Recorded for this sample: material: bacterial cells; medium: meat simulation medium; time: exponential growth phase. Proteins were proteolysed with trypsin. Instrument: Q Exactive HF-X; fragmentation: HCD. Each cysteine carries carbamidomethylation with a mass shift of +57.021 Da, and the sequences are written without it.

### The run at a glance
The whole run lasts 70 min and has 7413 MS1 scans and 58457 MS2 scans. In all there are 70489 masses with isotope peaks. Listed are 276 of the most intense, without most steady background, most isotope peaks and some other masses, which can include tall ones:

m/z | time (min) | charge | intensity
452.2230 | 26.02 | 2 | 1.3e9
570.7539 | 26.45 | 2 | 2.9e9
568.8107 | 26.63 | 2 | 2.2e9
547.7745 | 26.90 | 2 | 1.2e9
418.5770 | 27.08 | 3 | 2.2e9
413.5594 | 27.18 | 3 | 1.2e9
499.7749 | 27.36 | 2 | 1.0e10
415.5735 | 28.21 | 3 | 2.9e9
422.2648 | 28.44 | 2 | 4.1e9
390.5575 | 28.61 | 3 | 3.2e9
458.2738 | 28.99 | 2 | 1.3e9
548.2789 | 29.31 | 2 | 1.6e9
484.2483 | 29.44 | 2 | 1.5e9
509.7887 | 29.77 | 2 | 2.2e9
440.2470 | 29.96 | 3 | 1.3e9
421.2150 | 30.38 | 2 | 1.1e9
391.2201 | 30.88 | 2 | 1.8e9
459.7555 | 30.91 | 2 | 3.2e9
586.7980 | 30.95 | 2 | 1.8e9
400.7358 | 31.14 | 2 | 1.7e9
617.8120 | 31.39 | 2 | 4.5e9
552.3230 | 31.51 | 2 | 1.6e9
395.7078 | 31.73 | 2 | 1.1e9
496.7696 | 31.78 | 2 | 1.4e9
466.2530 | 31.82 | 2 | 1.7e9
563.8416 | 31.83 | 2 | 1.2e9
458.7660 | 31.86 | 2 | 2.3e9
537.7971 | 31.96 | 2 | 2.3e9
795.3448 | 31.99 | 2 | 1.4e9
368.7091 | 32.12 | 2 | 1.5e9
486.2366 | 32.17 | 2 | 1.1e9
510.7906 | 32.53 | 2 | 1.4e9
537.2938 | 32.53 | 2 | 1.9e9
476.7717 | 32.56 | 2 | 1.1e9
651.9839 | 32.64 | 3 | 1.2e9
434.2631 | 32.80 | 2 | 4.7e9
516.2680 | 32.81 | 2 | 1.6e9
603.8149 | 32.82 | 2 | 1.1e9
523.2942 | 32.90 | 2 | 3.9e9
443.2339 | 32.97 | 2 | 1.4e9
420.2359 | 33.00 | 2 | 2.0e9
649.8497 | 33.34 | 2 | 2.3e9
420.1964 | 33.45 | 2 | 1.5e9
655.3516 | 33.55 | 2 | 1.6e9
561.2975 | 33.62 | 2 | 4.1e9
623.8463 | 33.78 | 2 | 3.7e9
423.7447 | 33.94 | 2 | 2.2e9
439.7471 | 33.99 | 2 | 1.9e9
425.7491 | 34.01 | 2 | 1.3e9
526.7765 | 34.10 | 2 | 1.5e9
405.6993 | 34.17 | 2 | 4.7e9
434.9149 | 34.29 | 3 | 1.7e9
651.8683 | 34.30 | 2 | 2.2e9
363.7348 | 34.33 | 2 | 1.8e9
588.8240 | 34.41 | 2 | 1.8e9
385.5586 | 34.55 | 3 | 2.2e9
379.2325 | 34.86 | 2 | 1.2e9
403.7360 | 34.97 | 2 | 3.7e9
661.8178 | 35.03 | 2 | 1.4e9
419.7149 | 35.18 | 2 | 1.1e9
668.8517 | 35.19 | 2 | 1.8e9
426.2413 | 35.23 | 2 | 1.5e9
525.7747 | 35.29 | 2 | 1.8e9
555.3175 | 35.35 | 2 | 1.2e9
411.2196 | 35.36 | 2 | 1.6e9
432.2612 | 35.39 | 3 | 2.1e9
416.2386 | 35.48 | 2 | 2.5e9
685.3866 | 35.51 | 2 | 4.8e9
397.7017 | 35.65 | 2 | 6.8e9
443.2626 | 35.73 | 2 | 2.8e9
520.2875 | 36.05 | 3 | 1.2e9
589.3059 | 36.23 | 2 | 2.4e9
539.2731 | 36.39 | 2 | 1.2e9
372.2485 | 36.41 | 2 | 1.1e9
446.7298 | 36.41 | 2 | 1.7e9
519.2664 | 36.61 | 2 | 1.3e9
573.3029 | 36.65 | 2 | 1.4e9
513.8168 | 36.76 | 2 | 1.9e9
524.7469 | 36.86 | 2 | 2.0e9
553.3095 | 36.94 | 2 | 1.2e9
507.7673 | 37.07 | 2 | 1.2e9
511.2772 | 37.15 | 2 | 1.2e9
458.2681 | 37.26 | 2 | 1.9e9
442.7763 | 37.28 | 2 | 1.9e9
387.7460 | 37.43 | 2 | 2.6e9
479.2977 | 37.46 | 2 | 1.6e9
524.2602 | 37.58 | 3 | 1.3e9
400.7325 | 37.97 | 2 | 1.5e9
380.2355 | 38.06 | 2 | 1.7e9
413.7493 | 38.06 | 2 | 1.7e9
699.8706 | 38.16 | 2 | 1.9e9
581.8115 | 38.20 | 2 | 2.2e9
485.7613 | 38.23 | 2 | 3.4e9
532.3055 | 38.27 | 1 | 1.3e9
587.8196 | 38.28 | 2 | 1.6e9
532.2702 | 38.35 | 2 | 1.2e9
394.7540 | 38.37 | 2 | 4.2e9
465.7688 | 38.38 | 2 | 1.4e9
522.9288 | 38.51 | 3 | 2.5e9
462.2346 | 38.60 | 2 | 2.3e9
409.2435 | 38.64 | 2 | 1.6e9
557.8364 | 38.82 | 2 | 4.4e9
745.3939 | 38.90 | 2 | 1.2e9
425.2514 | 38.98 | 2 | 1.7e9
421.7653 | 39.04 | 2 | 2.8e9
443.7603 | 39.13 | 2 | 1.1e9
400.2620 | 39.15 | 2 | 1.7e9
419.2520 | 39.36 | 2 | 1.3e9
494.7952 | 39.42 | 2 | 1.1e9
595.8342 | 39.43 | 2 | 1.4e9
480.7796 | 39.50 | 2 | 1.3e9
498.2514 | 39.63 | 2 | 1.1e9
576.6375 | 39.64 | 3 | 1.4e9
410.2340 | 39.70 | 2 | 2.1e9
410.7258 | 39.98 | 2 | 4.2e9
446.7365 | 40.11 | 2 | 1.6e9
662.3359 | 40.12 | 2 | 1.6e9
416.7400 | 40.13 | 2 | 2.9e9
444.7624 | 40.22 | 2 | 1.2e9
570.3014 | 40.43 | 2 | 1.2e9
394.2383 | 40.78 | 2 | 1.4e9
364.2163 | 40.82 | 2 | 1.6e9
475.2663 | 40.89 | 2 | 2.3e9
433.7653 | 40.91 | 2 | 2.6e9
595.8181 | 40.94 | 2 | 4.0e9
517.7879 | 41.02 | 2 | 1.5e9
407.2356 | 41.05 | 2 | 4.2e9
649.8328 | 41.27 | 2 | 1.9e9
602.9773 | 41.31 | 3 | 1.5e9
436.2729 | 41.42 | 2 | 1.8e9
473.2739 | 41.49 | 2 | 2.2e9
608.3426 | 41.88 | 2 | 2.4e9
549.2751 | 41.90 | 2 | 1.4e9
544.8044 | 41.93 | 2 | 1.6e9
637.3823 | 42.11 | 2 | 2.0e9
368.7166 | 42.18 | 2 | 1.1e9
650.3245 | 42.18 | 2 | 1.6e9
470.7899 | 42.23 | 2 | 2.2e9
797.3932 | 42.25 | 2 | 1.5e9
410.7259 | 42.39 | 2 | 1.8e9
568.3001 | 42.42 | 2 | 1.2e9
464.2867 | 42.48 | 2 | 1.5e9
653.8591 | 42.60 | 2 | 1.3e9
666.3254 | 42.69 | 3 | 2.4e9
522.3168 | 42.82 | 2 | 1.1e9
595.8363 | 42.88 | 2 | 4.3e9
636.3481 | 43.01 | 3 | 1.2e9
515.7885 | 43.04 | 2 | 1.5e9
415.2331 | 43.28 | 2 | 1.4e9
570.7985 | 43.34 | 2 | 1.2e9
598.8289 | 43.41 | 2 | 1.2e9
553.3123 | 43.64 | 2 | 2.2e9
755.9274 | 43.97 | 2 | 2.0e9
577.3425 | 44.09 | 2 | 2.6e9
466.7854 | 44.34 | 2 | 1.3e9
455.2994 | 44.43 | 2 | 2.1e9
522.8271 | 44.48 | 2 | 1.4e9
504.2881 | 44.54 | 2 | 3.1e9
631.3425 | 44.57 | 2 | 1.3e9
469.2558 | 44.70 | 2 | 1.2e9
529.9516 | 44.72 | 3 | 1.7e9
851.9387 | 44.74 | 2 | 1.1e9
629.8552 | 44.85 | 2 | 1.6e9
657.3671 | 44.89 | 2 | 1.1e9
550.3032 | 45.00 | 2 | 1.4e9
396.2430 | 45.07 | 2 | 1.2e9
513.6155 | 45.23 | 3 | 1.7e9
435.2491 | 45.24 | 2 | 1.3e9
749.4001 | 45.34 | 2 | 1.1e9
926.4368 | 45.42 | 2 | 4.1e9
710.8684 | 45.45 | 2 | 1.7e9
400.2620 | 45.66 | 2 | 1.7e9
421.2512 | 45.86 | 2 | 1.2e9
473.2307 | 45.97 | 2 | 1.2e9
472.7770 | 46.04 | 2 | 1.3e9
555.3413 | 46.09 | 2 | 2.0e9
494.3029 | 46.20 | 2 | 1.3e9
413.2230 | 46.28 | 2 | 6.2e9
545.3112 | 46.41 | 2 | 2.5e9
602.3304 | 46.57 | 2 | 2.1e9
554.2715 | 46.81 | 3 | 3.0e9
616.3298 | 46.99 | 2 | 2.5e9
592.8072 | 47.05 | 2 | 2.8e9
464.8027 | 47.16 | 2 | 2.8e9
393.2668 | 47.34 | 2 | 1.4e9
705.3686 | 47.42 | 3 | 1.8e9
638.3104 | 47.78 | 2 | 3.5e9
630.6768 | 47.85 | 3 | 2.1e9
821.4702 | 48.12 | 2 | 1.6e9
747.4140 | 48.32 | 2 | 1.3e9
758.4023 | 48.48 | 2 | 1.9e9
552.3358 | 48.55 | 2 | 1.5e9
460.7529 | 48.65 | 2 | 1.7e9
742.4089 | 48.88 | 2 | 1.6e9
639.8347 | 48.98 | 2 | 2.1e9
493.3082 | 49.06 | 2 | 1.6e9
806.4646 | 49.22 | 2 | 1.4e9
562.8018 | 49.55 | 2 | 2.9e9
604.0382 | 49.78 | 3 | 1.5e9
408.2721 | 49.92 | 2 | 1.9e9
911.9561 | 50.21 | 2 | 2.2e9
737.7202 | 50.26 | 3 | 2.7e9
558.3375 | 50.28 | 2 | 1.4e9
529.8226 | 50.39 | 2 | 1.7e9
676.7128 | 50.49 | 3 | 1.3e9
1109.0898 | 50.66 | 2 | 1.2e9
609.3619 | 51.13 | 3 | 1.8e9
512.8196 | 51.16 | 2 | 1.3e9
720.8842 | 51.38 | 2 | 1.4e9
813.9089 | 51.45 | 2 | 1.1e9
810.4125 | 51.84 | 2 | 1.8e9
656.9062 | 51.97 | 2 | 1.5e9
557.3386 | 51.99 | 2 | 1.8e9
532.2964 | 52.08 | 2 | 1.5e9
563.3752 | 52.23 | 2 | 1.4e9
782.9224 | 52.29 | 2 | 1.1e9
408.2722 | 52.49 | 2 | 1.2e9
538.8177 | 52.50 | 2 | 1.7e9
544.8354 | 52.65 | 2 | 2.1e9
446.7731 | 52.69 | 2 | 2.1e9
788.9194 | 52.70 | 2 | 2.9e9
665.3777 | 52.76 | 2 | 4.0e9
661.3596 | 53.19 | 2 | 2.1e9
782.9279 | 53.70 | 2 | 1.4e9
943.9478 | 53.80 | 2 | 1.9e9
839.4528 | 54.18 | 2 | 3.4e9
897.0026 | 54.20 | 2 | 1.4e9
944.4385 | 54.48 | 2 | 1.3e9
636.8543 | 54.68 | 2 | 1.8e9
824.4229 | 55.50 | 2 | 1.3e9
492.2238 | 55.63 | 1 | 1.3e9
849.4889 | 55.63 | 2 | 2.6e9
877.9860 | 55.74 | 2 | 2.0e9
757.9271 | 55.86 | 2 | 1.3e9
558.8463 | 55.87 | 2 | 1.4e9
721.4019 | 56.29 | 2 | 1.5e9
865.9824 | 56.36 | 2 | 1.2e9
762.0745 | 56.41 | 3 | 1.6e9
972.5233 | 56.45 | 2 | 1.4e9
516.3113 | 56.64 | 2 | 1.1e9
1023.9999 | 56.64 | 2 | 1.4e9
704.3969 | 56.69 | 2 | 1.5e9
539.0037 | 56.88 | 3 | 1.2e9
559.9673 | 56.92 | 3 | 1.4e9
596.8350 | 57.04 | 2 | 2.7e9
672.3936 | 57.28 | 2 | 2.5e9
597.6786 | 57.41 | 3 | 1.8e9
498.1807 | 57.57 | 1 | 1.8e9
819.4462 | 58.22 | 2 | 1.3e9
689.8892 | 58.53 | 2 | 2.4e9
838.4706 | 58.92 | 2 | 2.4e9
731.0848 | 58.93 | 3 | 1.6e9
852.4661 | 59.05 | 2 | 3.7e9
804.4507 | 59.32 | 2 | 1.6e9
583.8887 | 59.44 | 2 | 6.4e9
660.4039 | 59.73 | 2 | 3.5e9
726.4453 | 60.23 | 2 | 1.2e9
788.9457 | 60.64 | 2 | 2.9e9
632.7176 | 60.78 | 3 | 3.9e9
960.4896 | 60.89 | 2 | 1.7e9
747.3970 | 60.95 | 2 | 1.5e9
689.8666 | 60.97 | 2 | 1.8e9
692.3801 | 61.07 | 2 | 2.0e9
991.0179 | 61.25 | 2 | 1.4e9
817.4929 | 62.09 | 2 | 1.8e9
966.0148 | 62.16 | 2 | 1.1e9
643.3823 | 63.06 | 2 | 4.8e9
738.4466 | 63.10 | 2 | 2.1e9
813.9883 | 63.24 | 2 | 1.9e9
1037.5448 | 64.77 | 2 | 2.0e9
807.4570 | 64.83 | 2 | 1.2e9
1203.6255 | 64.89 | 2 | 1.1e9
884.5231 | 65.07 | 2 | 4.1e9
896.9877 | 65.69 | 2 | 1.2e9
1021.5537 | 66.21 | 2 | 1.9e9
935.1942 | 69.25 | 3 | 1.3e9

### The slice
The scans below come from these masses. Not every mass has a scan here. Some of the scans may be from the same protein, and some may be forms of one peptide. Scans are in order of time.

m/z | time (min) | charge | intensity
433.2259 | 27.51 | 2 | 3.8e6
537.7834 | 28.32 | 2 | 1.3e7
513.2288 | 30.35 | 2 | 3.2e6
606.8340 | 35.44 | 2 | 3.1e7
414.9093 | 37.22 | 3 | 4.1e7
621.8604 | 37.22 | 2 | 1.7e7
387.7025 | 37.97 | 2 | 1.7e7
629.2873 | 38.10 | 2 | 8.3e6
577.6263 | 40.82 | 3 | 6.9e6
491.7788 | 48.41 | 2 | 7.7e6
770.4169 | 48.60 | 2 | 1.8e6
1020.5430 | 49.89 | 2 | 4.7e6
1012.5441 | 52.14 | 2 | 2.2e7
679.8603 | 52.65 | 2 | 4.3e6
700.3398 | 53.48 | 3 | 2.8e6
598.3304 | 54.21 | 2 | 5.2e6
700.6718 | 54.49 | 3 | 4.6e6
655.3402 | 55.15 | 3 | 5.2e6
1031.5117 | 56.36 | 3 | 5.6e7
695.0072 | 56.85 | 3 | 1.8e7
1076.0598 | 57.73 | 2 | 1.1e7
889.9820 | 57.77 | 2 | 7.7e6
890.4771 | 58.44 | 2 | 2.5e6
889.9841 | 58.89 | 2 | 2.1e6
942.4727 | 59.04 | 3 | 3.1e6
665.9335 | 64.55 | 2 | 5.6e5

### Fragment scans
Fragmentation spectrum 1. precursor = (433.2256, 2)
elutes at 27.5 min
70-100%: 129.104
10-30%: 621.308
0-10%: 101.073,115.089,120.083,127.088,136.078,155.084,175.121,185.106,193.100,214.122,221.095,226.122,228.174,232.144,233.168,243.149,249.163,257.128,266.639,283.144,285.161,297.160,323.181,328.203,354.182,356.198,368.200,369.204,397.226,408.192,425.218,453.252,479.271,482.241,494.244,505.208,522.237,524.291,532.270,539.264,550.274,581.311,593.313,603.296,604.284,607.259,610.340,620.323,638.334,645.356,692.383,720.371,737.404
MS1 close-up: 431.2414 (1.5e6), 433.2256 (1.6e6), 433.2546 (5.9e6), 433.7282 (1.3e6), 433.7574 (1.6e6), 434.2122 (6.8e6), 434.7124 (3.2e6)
Putative peptide: no confident match

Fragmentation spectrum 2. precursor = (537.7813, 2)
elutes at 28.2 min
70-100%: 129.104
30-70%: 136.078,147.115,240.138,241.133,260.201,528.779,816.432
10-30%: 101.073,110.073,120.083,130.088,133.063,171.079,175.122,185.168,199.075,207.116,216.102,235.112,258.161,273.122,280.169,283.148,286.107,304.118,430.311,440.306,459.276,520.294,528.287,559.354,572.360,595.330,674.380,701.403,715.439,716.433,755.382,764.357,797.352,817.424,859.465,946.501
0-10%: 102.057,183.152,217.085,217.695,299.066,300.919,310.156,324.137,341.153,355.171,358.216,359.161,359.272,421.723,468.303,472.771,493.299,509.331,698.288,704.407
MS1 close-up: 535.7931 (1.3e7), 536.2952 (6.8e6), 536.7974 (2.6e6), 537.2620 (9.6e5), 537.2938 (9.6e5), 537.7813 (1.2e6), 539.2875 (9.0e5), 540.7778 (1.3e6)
Putative peptide: QSGQDEAVIK - almost certain, 99%
From: NAD-dependent malic enzyme (Conversion of malate into pyruvate) (maeC, A0A2X0QBC8)
What each peak is:
147.115  y1
260.201  y2
359.272  y3
430.311  y4
559.354  y5
674.380  y6
859.465  y8
946.501  y9
216.102  b2
273.122  b3
129.104  y1-H2O
130.088  y1-NH3
421.723  y8-NH3 2+
199.075  b2-NH3
698.288  b7-H2O
797.352  b8-H2O
101.073  a1
528.779  p-H2O 2+
102.057  imm E

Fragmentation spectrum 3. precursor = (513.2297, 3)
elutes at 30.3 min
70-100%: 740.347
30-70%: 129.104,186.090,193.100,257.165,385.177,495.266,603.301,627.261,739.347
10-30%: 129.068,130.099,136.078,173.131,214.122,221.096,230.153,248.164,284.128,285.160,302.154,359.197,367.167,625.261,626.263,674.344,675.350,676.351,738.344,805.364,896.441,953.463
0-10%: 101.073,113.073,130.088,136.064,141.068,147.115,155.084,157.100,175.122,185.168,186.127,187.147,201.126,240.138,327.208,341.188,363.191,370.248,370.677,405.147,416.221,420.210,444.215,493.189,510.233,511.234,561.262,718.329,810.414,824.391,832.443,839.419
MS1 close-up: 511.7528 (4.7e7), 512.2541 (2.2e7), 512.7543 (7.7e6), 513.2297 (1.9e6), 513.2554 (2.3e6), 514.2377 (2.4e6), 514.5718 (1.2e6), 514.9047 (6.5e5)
Putative peptide: not identified

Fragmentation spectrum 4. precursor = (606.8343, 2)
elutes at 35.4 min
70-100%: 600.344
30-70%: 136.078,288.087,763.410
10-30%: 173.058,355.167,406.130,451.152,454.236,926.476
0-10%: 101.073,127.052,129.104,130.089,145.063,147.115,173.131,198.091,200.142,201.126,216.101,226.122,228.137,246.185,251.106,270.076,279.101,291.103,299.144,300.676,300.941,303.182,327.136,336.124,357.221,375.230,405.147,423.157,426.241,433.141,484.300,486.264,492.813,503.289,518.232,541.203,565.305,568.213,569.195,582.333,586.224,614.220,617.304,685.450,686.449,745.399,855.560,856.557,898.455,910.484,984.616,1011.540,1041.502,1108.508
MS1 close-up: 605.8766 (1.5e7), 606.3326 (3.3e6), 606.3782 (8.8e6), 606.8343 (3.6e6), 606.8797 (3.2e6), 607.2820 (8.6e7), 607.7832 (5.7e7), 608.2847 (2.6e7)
Putative peptide: no peptide assigned

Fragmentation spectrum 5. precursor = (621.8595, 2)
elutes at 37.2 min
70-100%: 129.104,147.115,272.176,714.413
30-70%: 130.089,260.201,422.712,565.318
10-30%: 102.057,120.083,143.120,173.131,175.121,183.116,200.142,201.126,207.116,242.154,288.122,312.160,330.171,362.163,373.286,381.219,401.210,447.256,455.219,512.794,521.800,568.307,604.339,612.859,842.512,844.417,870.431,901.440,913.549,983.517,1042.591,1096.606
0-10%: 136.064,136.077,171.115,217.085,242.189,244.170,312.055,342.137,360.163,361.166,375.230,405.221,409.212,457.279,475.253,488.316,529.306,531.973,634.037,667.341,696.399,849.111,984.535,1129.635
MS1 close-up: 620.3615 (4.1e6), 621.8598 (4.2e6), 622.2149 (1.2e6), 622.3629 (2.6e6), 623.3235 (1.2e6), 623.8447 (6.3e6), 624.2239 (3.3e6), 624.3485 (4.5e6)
Putative peptide: LSEAKPEDIIK - almost certain, 99%
From: NAD-dependent malic enzyme (Conversion of malate into pyruvate) (maeC, A0A2X0QBC8)
What each peak is:
147.115  y1
260.201  y2
373.286  y3
488.316  y4
714.413  y6
842.512  y7
913.549  y8
457.279  y8 2+
1042.591  y9
521.800  y9 2+
1129.635  y10
565.318  y10 2+
201.126  b2
330.171  b3
401.210  b4
529.306  b5
870.431  b8
983.517  b9
1096.606  b10
129.104  y1-H2O
130.089  y1-NH3
242.189  y2-H2O
696.399  y6-H2O
512.794  y9-H2O 2+
183.116  b2-H2O
312.160  b3-H2O
173.131  a2
612.859  p-H2O 2+
200.142  AK internal
217.085  SE internal
288.122  SEA internal
342.137  PED internal
455.219  PEDI internal
568.307  PEDII internal
102.057  imm E

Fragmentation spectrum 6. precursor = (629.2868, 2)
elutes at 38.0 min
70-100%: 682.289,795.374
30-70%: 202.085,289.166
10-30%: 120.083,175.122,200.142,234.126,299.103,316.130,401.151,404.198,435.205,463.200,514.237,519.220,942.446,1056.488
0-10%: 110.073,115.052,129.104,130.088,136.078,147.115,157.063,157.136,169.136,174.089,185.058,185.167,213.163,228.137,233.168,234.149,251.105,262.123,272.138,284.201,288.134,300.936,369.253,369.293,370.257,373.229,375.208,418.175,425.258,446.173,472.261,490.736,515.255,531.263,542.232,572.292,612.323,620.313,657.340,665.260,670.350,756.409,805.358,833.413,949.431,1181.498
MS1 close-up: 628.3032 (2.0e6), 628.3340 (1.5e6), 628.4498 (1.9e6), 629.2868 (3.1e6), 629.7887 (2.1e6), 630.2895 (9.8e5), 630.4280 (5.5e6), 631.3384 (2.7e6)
Putative peptide: SNNFIYDDNR - almost certain, 99%
From: Glycerol-3-phosphate dehydrogenase (glpD, A0A2X0PVG8)
What each peak is:
175.122  y1
289.166  y2
404.198  y3
519.220  y4
682.289  y5
795.374  y6
942.446  y7
1056.488  y8
202.085  b2
316.130  b3
463.200  b4
272.138  y2-NH3
665.260  y5-NH3
185.058  b2-NH3
299.103  b3-NH3
446.173  b4-NH3
174.089  a2
288.134  a3
435.205  a4
234.126  NF-CO internal
262.123  NF internal
375.208  NFI internal
120.083  imm F
136.078  imm Y

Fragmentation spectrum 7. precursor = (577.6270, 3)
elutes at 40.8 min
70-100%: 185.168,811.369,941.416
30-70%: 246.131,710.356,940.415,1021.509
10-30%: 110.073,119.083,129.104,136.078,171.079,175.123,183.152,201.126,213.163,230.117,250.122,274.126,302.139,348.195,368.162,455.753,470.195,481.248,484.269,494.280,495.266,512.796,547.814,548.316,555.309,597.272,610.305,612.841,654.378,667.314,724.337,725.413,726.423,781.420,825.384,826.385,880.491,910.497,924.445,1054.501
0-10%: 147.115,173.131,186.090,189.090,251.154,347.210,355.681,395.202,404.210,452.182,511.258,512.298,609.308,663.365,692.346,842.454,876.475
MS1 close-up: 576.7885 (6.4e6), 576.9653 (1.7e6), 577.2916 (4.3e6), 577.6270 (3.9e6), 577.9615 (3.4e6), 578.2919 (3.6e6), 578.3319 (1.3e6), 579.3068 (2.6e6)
Putative peptide: TQTEHLPISGGDFGGSK - almost certain, 99%
From: Glycerol-3-phosphate dehydrogenase (glpD, A0A2X0PVG8)
What each peak is:
147.115  y1
348.195  y4
495.266  y5
667.314  y7
724.337  y8
811.369  y9
1021.509  y11
511.258  y11 2+
230.117  b2
597.272  b5
710.356  b6
355.681  b6 2+
404.210  b7 2+
129.104  y1-H2O
692.346  b6-H2O
395.202  b7-H2O 2+
368.162  TEH internal
481.248  TEHL internal
110.073  imm H

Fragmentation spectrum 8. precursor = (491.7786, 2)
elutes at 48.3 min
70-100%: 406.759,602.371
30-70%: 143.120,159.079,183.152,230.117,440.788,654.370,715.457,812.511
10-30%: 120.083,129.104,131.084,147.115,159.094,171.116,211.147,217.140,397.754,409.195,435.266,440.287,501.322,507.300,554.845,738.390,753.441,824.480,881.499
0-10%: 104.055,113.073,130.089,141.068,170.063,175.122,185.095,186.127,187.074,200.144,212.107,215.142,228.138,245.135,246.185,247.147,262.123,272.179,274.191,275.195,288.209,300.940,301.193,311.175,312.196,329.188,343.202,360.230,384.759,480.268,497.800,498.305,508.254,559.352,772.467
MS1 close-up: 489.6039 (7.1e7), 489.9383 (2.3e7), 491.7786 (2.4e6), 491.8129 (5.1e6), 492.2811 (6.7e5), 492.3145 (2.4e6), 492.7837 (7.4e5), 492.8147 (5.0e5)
Putative peptide: TGAVFFNVK - almost certain, 99%
From: Glycerol-3-phosphate dehydrogenase (glpD, A0A2X0PVG8)
What each peak is:
147.115  y1
246.185  y2
360.230  y3
507.300  y4
654.370  y5
753.441  y6
824.480  y7
881.499  y8
159.079  b2
230.117  b3
329.188  b4
129.104  y1-H2O
130.089  y1-NH3
343.202  y3-NH3
141.068  b2-H2O
212.107  b3-H2O
311.175  b4-H2O
131.084  a2
301.193  a4
228.138  GAV internal
409.195  FFN internal
120.083  imm F

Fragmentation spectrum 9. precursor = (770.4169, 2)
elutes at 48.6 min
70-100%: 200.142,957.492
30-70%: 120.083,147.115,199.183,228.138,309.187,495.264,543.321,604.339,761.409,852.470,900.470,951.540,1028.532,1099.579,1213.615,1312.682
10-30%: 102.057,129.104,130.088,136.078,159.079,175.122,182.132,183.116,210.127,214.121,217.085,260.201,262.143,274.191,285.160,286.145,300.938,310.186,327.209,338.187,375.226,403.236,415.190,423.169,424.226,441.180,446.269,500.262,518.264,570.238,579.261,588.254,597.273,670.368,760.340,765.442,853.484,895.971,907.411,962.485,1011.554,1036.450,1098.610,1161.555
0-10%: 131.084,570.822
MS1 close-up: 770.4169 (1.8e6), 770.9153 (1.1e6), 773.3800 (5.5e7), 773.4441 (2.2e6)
Putative peptide: QVVNAAGPWVDEVR - highly likely, 90%
From: Glycerol-3-phosphate dehydrogenase (glpD, A0A2X0PVG8)
What each peak is:
175.122  y1
274.191  y2
403.236  y3
518.264  y4
900.470  y7
957.492  y8
1028.532  y9
1099.579  y10
1213.615  y11
1312.682  y12
228.138  b2
327.209  b3
210.127  b2-H2O
424.226  b4-NH3
495.264  b5-NH3
200.142  a2
761.409  p-H2O 2+
285.160  VNA internal
102.057  imm E

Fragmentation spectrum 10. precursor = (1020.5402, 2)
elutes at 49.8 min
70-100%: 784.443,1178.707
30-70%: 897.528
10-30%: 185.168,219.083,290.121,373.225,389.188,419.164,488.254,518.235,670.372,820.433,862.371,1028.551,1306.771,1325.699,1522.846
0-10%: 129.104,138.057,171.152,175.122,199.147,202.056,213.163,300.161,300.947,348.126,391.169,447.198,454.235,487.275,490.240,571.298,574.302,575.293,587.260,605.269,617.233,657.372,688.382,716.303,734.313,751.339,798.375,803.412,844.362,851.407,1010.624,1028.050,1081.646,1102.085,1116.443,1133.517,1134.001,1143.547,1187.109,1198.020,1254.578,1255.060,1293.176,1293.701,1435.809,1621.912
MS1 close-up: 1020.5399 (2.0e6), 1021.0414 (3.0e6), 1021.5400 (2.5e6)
Putative peptide: AM[Oxidation]AEVSEQPAIIPLSNPTR - almost certain, 99%
From: NAD-dependent malic enzyme (Conversion of malate into pyruvate) (maeC, A0A2X0QBC8)
What each peak is:
175.122  y1
373.225  y3
487.275  y4
574.302  y5
784.443  y7
897.528  y8
1010.624  y9
1081.646  y10
1178.707  y11
1306.771  y12
1435.809  y13
1522.846  y14
1621.912  y15
219.083  b2
290.121  b3
419.164  b4
518.235  b5
605.269  b6
734.313  b7
862.371  b8
1143.547  b11
454.235  b5-CH4SO
587.260  b6-H2O
716.303  b7-H2O
798.375  b8-CH4SO
844.362  b8-H2O
391.169  a4
490.240  a5
300.161  AEV internal
348.126  M[Oxidation]AE internal
447.198  M[Oxidation]AEV internal

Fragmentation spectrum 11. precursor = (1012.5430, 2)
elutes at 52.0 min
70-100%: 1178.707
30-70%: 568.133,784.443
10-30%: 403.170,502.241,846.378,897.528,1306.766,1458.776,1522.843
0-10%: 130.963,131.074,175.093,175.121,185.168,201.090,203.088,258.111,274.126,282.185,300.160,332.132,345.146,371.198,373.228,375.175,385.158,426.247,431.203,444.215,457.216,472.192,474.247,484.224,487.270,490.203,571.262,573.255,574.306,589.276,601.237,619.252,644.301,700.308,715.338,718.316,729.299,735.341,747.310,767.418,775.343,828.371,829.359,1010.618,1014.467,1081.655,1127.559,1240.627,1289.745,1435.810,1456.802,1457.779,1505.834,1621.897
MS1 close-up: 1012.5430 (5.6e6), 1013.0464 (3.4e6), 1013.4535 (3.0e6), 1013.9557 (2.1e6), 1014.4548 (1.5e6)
Compared with scan 10, this peptide measures about 15.99 Da lighter. Shared peaks include scan 10's y8, y9, y10, y11, y12, y13, y14 and y15. Moved by the same mass: scan 10's b2 to 203.088, b3 to 274.126, b4 to 403.170, b5 to 502.241, b6 to 589.276.
Putative peptide: AMAEVSEQPAIIPLSNPTR - almost certain, 99%
From: NAD-dependent malic enzyme (Conversion of malate into pyruvate) (maeC, A0A2X0QBC8)
What each peak is:
175.121  y1
373.228  y3
487.270  y4
574.306  y5
784.443  y7
897.528  y8
1010.618  y9
1081.655  y10
1178.707  y11
1306.766  y12
1435.810  y13
1522.843  y14
1621.897  y15
203.088  b2
274.126  b3
403.170  b4
502.241  b5
589.276  b6
718.316  b7
846.378  b8
1014.467  b10
1127.559  b11
1240.627  b12
767.418  y7-NH3
1289.745  y12-NH3
1505.834  y14-NH3
385.158  b4-H2O
484.224  b5-H2O
571.262  b6-H2O
700.308  b7-H2O
828.371  b8-H2O
829.359  b8-NH3
175.093  a2
375.175  a4
474.247  a5
201.090  AE internal
258.111  EQ internal
282.185  PAI internal
300.160  AEV internal
332.132  MAE internal
345.146  SEQ internal
431.203  MAEV internal
444.215  VSEQ internal

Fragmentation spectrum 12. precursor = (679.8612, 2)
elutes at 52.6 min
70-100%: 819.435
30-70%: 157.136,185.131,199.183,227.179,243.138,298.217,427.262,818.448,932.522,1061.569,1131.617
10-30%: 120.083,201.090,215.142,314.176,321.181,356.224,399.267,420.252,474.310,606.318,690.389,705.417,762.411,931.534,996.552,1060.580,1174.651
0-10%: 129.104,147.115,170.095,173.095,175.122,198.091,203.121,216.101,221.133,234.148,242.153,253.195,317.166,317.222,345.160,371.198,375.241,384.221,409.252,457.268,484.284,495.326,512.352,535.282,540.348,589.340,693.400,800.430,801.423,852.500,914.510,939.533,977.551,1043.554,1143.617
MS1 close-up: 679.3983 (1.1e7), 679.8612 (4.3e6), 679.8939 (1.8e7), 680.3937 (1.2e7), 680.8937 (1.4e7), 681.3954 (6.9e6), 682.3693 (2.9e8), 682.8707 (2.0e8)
Putative peptide: GGTFGSFSTSIGLK - highly likely, 90%
From: Glycerol-3-phosphate dehydrogenase (glpD, A0A2X0PVG8)
What each peak is:
147.115  y1
317.222  y3
705.417  y7
852.500  y8
939.533  y9
996.552  y10
1143.617  y11
216.101  b3
129.104  y1-H2O
198.091  b3-H2O
345.160  b4-H2O
120.083  imm F
Another precursor seems to contribute: AILELGGVADVSSK (2+, m/z 679.89): b2 185.131, y2 234.148, b3 298.217, y3 321.181, y4 420.252, b4 427.262, y5 535.282, b5 540.348, y6 606.318, y8 762.411, y9 819.435, y10 932.522, y12 1174.651

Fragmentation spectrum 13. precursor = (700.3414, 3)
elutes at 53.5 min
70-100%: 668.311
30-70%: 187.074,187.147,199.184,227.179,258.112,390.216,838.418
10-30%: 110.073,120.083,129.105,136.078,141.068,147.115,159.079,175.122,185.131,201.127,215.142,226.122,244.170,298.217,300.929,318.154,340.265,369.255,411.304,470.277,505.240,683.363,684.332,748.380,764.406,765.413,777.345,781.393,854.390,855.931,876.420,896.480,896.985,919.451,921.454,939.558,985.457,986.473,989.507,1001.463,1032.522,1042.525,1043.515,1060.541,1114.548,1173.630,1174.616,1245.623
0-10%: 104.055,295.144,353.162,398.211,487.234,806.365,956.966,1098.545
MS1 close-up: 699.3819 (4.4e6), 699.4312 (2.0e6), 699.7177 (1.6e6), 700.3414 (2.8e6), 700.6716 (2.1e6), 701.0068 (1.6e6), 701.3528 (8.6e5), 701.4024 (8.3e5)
Putative peptide: ADAMSQHLFLM[Oxidation]GLYDTNR - almost certain, 99%
From: NAD-dependent malic enzyme (Conversion of malate into pyruvate) (maeC, A0A2X0QBC8)
What each peak is:
175.122  y1
390.216  y3
505.240  y4
668.311  y5
781.393  y6
838.418  y7
985.457  y8
1098.545  y9
1245.623  y10
748.380  y12 2+
855.931  y14 2+
921.454  y15 2+
956.966  y16 2+
187.074  b2
258.112  b3
854.390  b8
1001.463  b9
1114.548  b10
487.234  y4-H2O
159.079  a2
318.154  LM[Oxidation]G internal
353.162  SQH internal
104.055  imm M
110.073  imm H
120.083  imm F
136.078  imm Y
Another precursor seems to contribute: LLAAIIEQTADDK (2+, m/z 700.90): y1 147.115, b2 227.179, b3 298.217, b4 369.255, y7 806.365, y8 919.451, y11 1174.616

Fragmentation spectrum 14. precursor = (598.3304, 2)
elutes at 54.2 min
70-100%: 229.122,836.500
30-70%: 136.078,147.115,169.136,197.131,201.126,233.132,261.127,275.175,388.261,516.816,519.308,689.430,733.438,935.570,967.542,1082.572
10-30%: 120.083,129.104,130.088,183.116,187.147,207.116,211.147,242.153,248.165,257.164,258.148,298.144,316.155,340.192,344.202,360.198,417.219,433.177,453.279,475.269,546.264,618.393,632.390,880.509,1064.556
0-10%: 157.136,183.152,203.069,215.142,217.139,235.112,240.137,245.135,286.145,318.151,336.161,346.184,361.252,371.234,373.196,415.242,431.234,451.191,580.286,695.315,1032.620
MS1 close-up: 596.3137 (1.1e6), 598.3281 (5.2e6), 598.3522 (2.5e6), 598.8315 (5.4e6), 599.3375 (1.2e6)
Putative peptide: IDSFTIMLQK - almost certain, 99%
From: Ribosomal RNA small subunit methyltransferase A (rsmA, A0A1D2KGN7)
What each peak is:
147.115  y1
275.175  y2
388.261  y3
519.308  y4
632.390  y5
733.438  y6
880.509  y7
967.542  y8
1082.572  y9
229.122  b2
316.155  b3
129.104  y1-H2O
130.088  y1-NH3
257.164  y2-H2O
258.148  y2-NH3
371.234  y3-NH3
475.269  y8-H2O 2+
1064.556  y9-H2O
298.144  b3-H2O
546.264  b5-H2O
201.126  a2
187.147  TI-CO internal
197.131  TI-H2O internal
203.069  DS internal
207.116  SF-CO internal
215.142  TI internal
217.139  IM-CO internal
235.112  SF internal
242.153  LQ internal
245.135  IM internal
318.151  SFT-H2O internal
336.161  SFT internal
346.184  TIM internal
373.196  MLQ internal
451.191  DSFT internal
120.083  imm F

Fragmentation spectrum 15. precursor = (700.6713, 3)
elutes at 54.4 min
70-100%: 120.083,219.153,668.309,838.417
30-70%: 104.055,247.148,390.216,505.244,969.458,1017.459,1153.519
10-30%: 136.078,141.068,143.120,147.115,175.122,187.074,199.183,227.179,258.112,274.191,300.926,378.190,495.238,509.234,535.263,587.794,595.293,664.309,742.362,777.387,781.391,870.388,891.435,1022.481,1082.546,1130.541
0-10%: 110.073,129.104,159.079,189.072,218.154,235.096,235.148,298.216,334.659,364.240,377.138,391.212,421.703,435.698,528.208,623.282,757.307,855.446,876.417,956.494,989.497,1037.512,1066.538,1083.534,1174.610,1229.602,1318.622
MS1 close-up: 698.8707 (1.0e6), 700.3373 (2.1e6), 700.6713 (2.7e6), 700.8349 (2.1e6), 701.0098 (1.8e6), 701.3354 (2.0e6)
Putative peptide: ADAM[Oxidation]SQHLFLMGLYDTNR at M+1 - highly likely, 95%
From: NAD-dependent malic enzyme (Conversion of malate into pyruvate) (maeC, A0A2X0QBC8)
What each peak is:
175.122  y1
390.216  y3
505.244  y4
668.309  y5
334.659  y5 2+
781.391  y6
838.417  y7
969.458  y8
1082.546  y9
187.074  b2
258.112  b3
757.307  b7
870.388  b8
435.698  b8 2+
1017.459  b9
509.234  b9 2+
1130.541  b10
1318.622  b12
159.079  a2
189.072  MG internal
104.055  imm M
110.073  imm H
120.083  imm F
136.078  imm Y

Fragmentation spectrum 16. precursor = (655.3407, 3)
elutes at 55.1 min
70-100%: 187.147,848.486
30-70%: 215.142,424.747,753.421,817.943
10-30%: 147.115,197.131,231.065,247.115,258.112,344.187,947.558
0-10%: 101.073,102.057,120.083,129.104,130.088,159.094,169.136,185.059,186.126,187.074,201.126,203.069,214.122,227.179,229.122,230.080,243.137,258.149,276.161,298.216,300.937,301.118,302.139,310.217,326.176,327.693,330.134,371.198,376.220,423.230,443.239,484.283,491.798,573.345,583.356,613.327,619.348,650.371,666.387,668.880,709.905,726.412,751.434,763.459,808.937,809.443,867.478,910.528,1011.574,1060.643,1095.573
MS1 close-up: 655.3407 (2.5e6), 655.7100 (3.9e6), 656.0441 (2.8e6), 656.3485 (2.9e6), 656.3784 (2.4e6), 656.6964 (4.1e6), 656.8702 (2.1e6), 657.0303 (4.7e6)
Putative peptide: DDVESSWSGVRPLIFEK - almost certain, 99%
From: Glycerol-3-phosphate dehydrogenase (glpD, A0A2X0PVG8)
What each peak is:
147.115  y1
276.161  y2
423.230  y3
573.345  y10 2+
666.387  y11 2+
709.905  y12 2+
753.421  y13 2+
817.943  y14 2+
867.478  y15 2+
231.065  b2
330.134  b3
129.104  y1-H2O
130.088  y1-NH3
258.149  y2-H2O
808.937  y14-H2O 2+
203.069  a2
302.139  a3
102.057  imm E
120.083  imm F
159.094  imm W
809.443  y14-H2O 2+ 13C

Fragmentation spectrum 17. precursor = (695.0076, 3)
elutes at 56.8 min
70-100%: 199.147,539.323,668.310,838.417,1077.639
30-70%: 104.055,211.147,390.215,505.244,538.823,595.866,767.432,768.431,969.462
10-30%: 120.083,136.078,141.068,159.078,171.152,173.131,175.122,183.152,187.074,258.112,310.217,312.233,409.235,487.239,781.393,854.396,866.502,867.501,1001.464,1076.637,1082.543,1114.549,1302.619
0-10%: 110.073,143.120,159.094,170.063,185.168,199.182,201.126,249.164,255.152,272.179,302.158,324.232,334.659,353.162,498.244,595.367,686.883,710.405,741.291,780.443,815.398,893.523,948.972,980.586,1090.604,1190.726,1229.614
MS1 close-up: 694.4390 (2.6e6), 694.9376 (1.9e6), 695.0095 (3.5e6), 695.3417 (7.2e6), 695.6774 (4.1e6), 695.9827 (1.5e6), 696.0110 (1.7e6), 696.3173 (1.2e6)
Against scan 13, this peptide measures about 16.00 Da lighter. Shared peaks include that scan's b9, b10, y1, y3, y4, y5, y6 and y7. Shifted by that mass, divided by the ion's charge: scan 13's y8 to 969.462, y9 to 1082.543, y10 to 1229.614, y16 2+ to 948.972.
Putative peptide: ADAMSQHLFLMGLYDTNR - almost certain, 99%
From: NAD-dependent malic enzyme (Conversion of malate into pyruvate) (maeC, A0A2X0QBC8)
What each peak is:
175.122  y1
390.215  y3
505.244  y4
668.310  y5
334.659  y5 2+
781.393  y6
838.417  y7
969.462  y8
1082.543  y9
1229.614  y10
948.972  y16 2+
187.074  b2
258.112  b3
854.396  b8
1001.464  b9
1114.549  b10
1302.619  b12
159.078  a2
302.158  LMG internal
353.162  SQH internal
104.055  imm M
110.073  imm H
120.083  imm F
136.078  imm Y

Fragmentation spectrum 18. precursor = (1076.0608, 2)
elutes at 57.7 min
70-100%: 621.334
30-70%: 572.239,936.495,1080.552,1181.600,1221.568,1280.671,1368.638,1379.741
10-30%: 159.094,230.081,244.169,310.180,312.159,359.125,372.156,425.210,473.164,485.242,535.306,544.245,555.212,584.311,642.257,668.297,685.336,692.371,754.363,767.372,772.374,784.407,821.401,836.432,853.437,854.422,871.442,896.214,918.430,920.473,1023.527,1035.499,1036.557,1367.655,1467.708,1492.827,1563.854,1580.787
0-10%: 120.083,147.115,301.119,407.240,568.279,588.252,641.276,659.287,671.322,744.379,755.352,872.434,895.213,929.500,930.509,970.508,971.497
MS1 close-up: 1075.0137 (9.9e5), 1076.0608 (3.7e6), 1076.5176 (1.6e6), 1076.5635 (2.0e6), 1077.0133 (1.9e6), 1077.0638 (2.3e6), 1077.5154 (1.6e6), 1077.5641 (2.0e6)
Putative peptide: WTN[Deamidated]GQALVVTGSPFAPVDYK - highly likely, 95%
From: NAD-dependent malic enzyme (Conversion of malate into pyruvate) (maeC, A0A2X0QBC8)
What each peak is:
147.115  y1
310.180  y2
425.210  y3
621.334  y5
692.371  y6
936.495  y8
1023.527  y9
1080.552  y10
1181.600  y11
1280.671  y12
1379.741  y13
1492.827  y14
1563.854  y15
588.252  b5
659.287  b6
772.374  b7
871.442  b8
970.508  b9
641.276  b6-H2O
642.257  b6-NH3
754.363  b7-H2O
755.352  b7-NH3
853.437  b8-H2O
854.422  b8-NH3
744.379  a7
301.119  N[Deamidated]GQ internal
312.159  PVD internal
372.156  N[Deamidated]GQA internal
120.083  imm F
159.094  imm W

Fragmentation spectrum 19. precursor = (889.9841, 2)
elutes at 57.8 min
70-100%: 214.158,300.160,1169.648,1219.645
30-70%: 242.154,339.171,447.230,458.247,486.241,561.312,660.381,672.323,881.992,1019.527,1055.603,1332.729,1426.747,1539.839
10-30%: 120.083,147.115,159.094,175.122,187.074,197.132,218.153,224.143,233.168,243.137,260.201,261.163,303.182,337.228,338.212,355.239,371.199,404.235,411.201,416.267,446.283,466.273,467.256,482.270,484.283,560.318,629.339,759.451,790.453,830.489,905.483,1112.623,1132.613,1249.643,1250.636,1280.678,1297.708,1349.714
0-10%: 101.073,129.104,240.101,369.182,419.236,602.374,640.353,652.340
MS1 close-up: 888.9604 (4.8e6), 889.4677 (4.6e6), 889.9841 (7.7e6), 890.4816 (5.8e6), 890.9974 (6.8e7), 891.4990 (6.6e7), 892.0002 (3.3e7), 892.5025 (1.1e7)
Putative peptide: DALFLSINDSTSVIQR - almost certain, 99%
From: NAD-dependent malic enzyme (Conversion of malate into pyruvate) (maeC, A0A2X0QBC8)
What each peak is:
175.122  y1
303.182  y2
416.267  y3
602.374  y5
790.453  y7
905.483  y8
1019.527  y9
1132.613  y10
1219.645  y11
1332.729  y12
187.074  b2
300.160  b3
447.230  b4
560.318  b5
629.339  b6-H2O
419.236  a4
101.073  imm Q
120.083  imm F

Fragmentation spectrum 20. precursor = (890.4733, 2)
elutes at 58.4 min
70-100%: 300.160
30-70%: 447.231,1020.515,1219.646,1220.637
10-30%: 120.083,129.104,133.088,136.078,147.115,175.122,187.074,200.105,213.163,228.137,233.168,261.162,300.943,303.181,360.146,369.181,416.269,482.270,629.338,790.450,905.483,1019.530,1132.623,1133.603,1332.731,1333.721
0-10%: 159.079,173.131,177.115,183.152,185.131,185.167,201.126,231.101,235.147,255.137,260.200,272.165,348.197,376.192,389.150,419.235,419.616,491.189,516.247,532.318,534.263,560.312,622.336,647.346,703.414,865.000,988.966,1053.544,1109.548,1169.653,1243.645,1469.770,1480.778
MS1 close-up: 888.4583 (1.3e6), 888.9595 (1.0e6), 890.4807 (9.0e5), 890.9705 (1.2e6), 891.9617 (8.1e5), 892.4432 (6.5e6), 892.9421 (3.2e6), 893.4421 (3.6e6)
Against scan 19, this peptide measures about 0.98 Da heavier. Shared peaks include scan 19's b3, b4, b5, y1, y2, y3, y7 and y8. Shifted by that mass: scan 19's y9 to 1020.515, y10 to 1133.603, y11 to 1220.637, y12 to 1333.721.
Putative peptide: DALFLSIN[Deamidated]DSTSVIQR - almost certain, 98%
From: NAD-dependent malic enzyme (Conversion of malate into pyruvate) (maeC, A0A2X0QBC8)
What each peak is:
175.122  y1
303.181  y2
416.269  y3
703.414  y6
790.450  y7
905.483  y8
1020.515  y9
1133.603  y10
1220.637  y11
1333.721  y12
1480.778  y13
187.074  b2
300.160  b3
447.231  b4
560.312  b5
647.346  b6
629.338  b6-H2O
159.079  a2
272.165  a3
419.235  a4
532.318  a5
173.131  LS-CO internal
185.131  AL internal
185.167  VI-CO internal
201.126  LS internal
213.163  VI internal
233.168  LF-CO internal
261.162  LF internal
348.197  FLS internal
120.083  imm F

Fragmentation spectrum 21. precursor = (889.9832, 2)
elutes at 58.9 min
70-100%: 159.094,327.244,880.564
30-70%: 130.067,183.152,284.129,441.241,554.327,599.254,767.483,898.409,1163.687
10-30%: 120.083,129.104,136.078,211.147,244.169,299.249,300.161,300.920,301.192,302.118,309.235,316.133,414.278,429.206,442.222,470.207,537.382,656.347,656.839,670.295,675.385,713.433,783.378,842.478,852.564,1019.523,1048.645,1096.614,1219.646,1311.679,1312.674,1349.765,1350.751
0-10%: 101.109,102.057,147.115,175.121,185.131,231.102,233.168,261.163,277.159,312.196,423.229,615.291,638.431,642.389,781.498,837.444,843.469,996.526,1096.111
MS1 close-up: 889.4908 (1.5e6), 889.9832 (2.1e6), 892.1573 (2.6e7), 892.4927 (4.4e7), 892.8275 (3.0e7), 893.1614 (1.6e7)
The same precursor as scan 19. Shared peaks include scan 19's b3, y1, y9 and y11.
Putative peptide: DALFLSINDSTSVIQR - highly likely, 90%
From: NAD-dependent malic enzyme (Conversion of malate into pyruvate) (maeC, A0A2X0QBC8)
What each peak is:
175.121  y1
1019.523  y9
1219.646  y11
300.161  b3
429.206  b4-H2O
120.083  imm F

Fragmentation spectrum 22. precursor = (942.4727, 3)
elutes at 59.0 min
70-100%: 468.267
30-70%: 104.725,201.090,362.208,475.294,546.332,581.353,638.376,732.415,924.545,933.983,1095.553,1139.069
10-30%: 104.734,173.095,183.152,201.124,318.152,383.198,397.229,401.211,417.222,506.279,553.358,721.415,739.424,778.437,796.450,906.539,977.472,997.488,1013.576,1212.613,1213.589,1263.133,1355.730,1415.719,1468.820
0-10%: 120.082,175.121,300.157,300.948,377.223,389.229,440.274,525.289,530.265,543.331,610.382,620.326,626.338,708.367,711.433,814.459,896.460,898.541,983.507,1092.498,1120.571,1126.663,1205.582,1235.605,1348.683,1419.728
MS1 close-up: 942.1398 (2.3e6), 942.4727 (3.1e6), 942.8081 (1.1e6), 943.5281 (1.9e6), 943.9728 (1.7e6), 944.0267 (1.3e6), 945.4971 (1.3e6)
Putative peptide: AEVTFSPVSDSVWALDHTYVNPAYR at M+1 - almost certain, 99%
From: GNAT family N-acetyltransferase (BTBSAS_120059, A0A1D2JQN5)
What each peak is:
175.121  y1
506.279  y4
620.326  y5
983.507  y8
1120.571  y9
1235.605  y10
1348.683  y11
1419.728  y12
896.460  y15 2+
997.488  y17 2+
1095.553  y19 2+
1139.069  y20 2+
1212.613  y21 2+
1263.133  y22 2+
201.090  b2
300.157  b3
401.211  b4
383.198  b4-H2O
530.265  b5-H2O
173.095  a2
120.082  imm F

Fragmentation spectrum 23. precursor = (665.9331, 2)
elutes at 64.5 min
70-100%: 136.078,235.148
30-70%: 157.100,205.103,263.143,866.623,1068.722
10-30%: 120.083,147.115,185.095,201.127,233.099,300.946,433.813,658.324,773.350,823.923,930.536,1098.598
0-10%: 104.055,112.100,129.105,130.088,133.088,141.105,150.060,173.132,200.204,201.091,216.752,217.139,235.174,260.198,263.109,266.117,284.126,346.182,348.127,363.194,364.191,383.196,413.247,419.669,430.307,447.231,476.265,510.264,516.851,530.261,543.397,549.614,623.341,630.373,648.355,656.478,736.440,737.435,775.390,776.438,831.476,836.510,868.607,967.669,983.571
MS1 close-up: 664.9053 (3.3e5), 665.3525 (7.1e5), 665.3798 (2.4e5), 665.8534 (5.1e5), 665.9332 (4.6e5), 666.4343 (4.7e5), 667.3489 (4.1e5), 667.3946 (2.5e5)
Putative peptide: YVTTPIILGLLK - almost certain, 99%
From: Ribosomal RNA small subunit methyltransferase A (rsmA, A0A1D2KGN7)
What each peak is:
147.115  y1
260.198  y2
430.307  y4
543.397  y5
656.478  y6
866.623  y8
433.813  y8 2+
967.669  y9
1068.722  y10
263.143  b2
364.191  b3
129.105  y1-H2O
130.088  y1-NH3
346.182  b3-H2O
447.231  b4-H2O
235.148  a2
173.132  VT-CO internal
201.127  VT internal
413.247  TTPI internal
136.078  imm Y

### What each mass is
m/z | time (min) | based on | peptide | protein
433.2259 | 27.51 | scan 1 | not assigned | -
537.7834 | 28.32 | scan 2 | QSGQDEAVIK | maeC
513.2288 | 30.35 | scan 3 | not assigned | -
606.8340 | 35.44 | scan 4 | not assigned | -
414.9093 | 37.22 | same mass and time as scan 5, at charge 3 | LSEAKPEDIIK | maeC
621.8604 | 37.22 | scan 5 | LSEAKPEDIIK | maeC
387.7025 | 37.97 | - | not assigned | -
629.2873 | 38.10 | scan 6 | SNNFIYDDNR | glpD
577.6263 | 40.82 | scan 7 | TQTEHLPISGGDFGGSK | glpD
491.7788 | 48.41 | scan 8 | TGAVFFNVK | glpD
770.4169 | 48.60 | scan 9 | QVVNAAGPWVDEVR | glpD
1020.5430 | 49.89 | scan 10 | AM[Oxidation]AEVSEQPAIIPLSNPTR | maeC
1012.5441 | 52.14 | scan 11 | AMAEVSEQPAIIPLSNPTR | maeC
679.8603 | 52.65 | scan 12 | GGTFGSFSTSIGLK | glpD
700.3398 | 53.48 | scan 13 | ADAMSQHLFLM[Oxidation]GLYDTNR | maeC
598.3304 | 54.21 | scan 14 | IDSFTIMLQK | rsmA
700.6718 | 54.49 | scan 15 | ADAM[Oxidation]SQHLFLMGLYDTNR at M+1 | maeC
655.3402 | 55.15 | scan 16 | DDVESSWSGVRPLIFEK | glpD
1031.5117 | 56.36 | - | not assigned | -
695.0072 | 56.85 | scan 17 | ADAMSQHLFLMGLYDTNR | maeC
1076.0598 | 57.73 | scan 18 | WTN[Deamidated]GQALVVTGSPFAPVDYK | maeC
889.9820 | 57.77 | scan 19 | DALFLSINDSTSVIQR | maeC
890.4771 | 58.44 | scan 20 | DALFLSIN[Deamidated]DSTSVIQR | maeC
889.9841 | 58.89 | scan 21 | DALFLSINDSTSVIQR | maeC
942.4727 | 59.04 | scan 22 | AEVTFSPVSDSVWALDHTYVNPAYR at M+1 | GNAT family N-acetyltransferase (A0A1D2JQN5)
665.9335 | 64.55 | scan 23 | YVTTPIILGLLK | rsmA

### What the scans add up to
- Scans 2, 5, 10, 11, 13, 15, 17, 18, 19, 20 and 21: 6 peptides of NAD-dependent malic enzyme (Conversion of malate into pyruvate) (maeC, A0A2X0QBC8). These scans cover residues 54-71, 110-125, 311-320 and 390-439 of its 543 residues.
- Scans 6, 7, 8, 9, 12 and 16: 6 peptides of Glycerol-3-phosphate dehydrogenase (glpD, A0A2X0PVG8). These scans cover residues 112-125, 196-205, 227-240, 333-349, 404-420 and 497-505 of its 550 residues.
- Scans 14 and 23: 2 peptides of Ribosomal RNA small subunit methyltransferase A (rsmA, A0A1D2KGN7). These scans cover residues 133-144 and 148-157 of its 297 residues.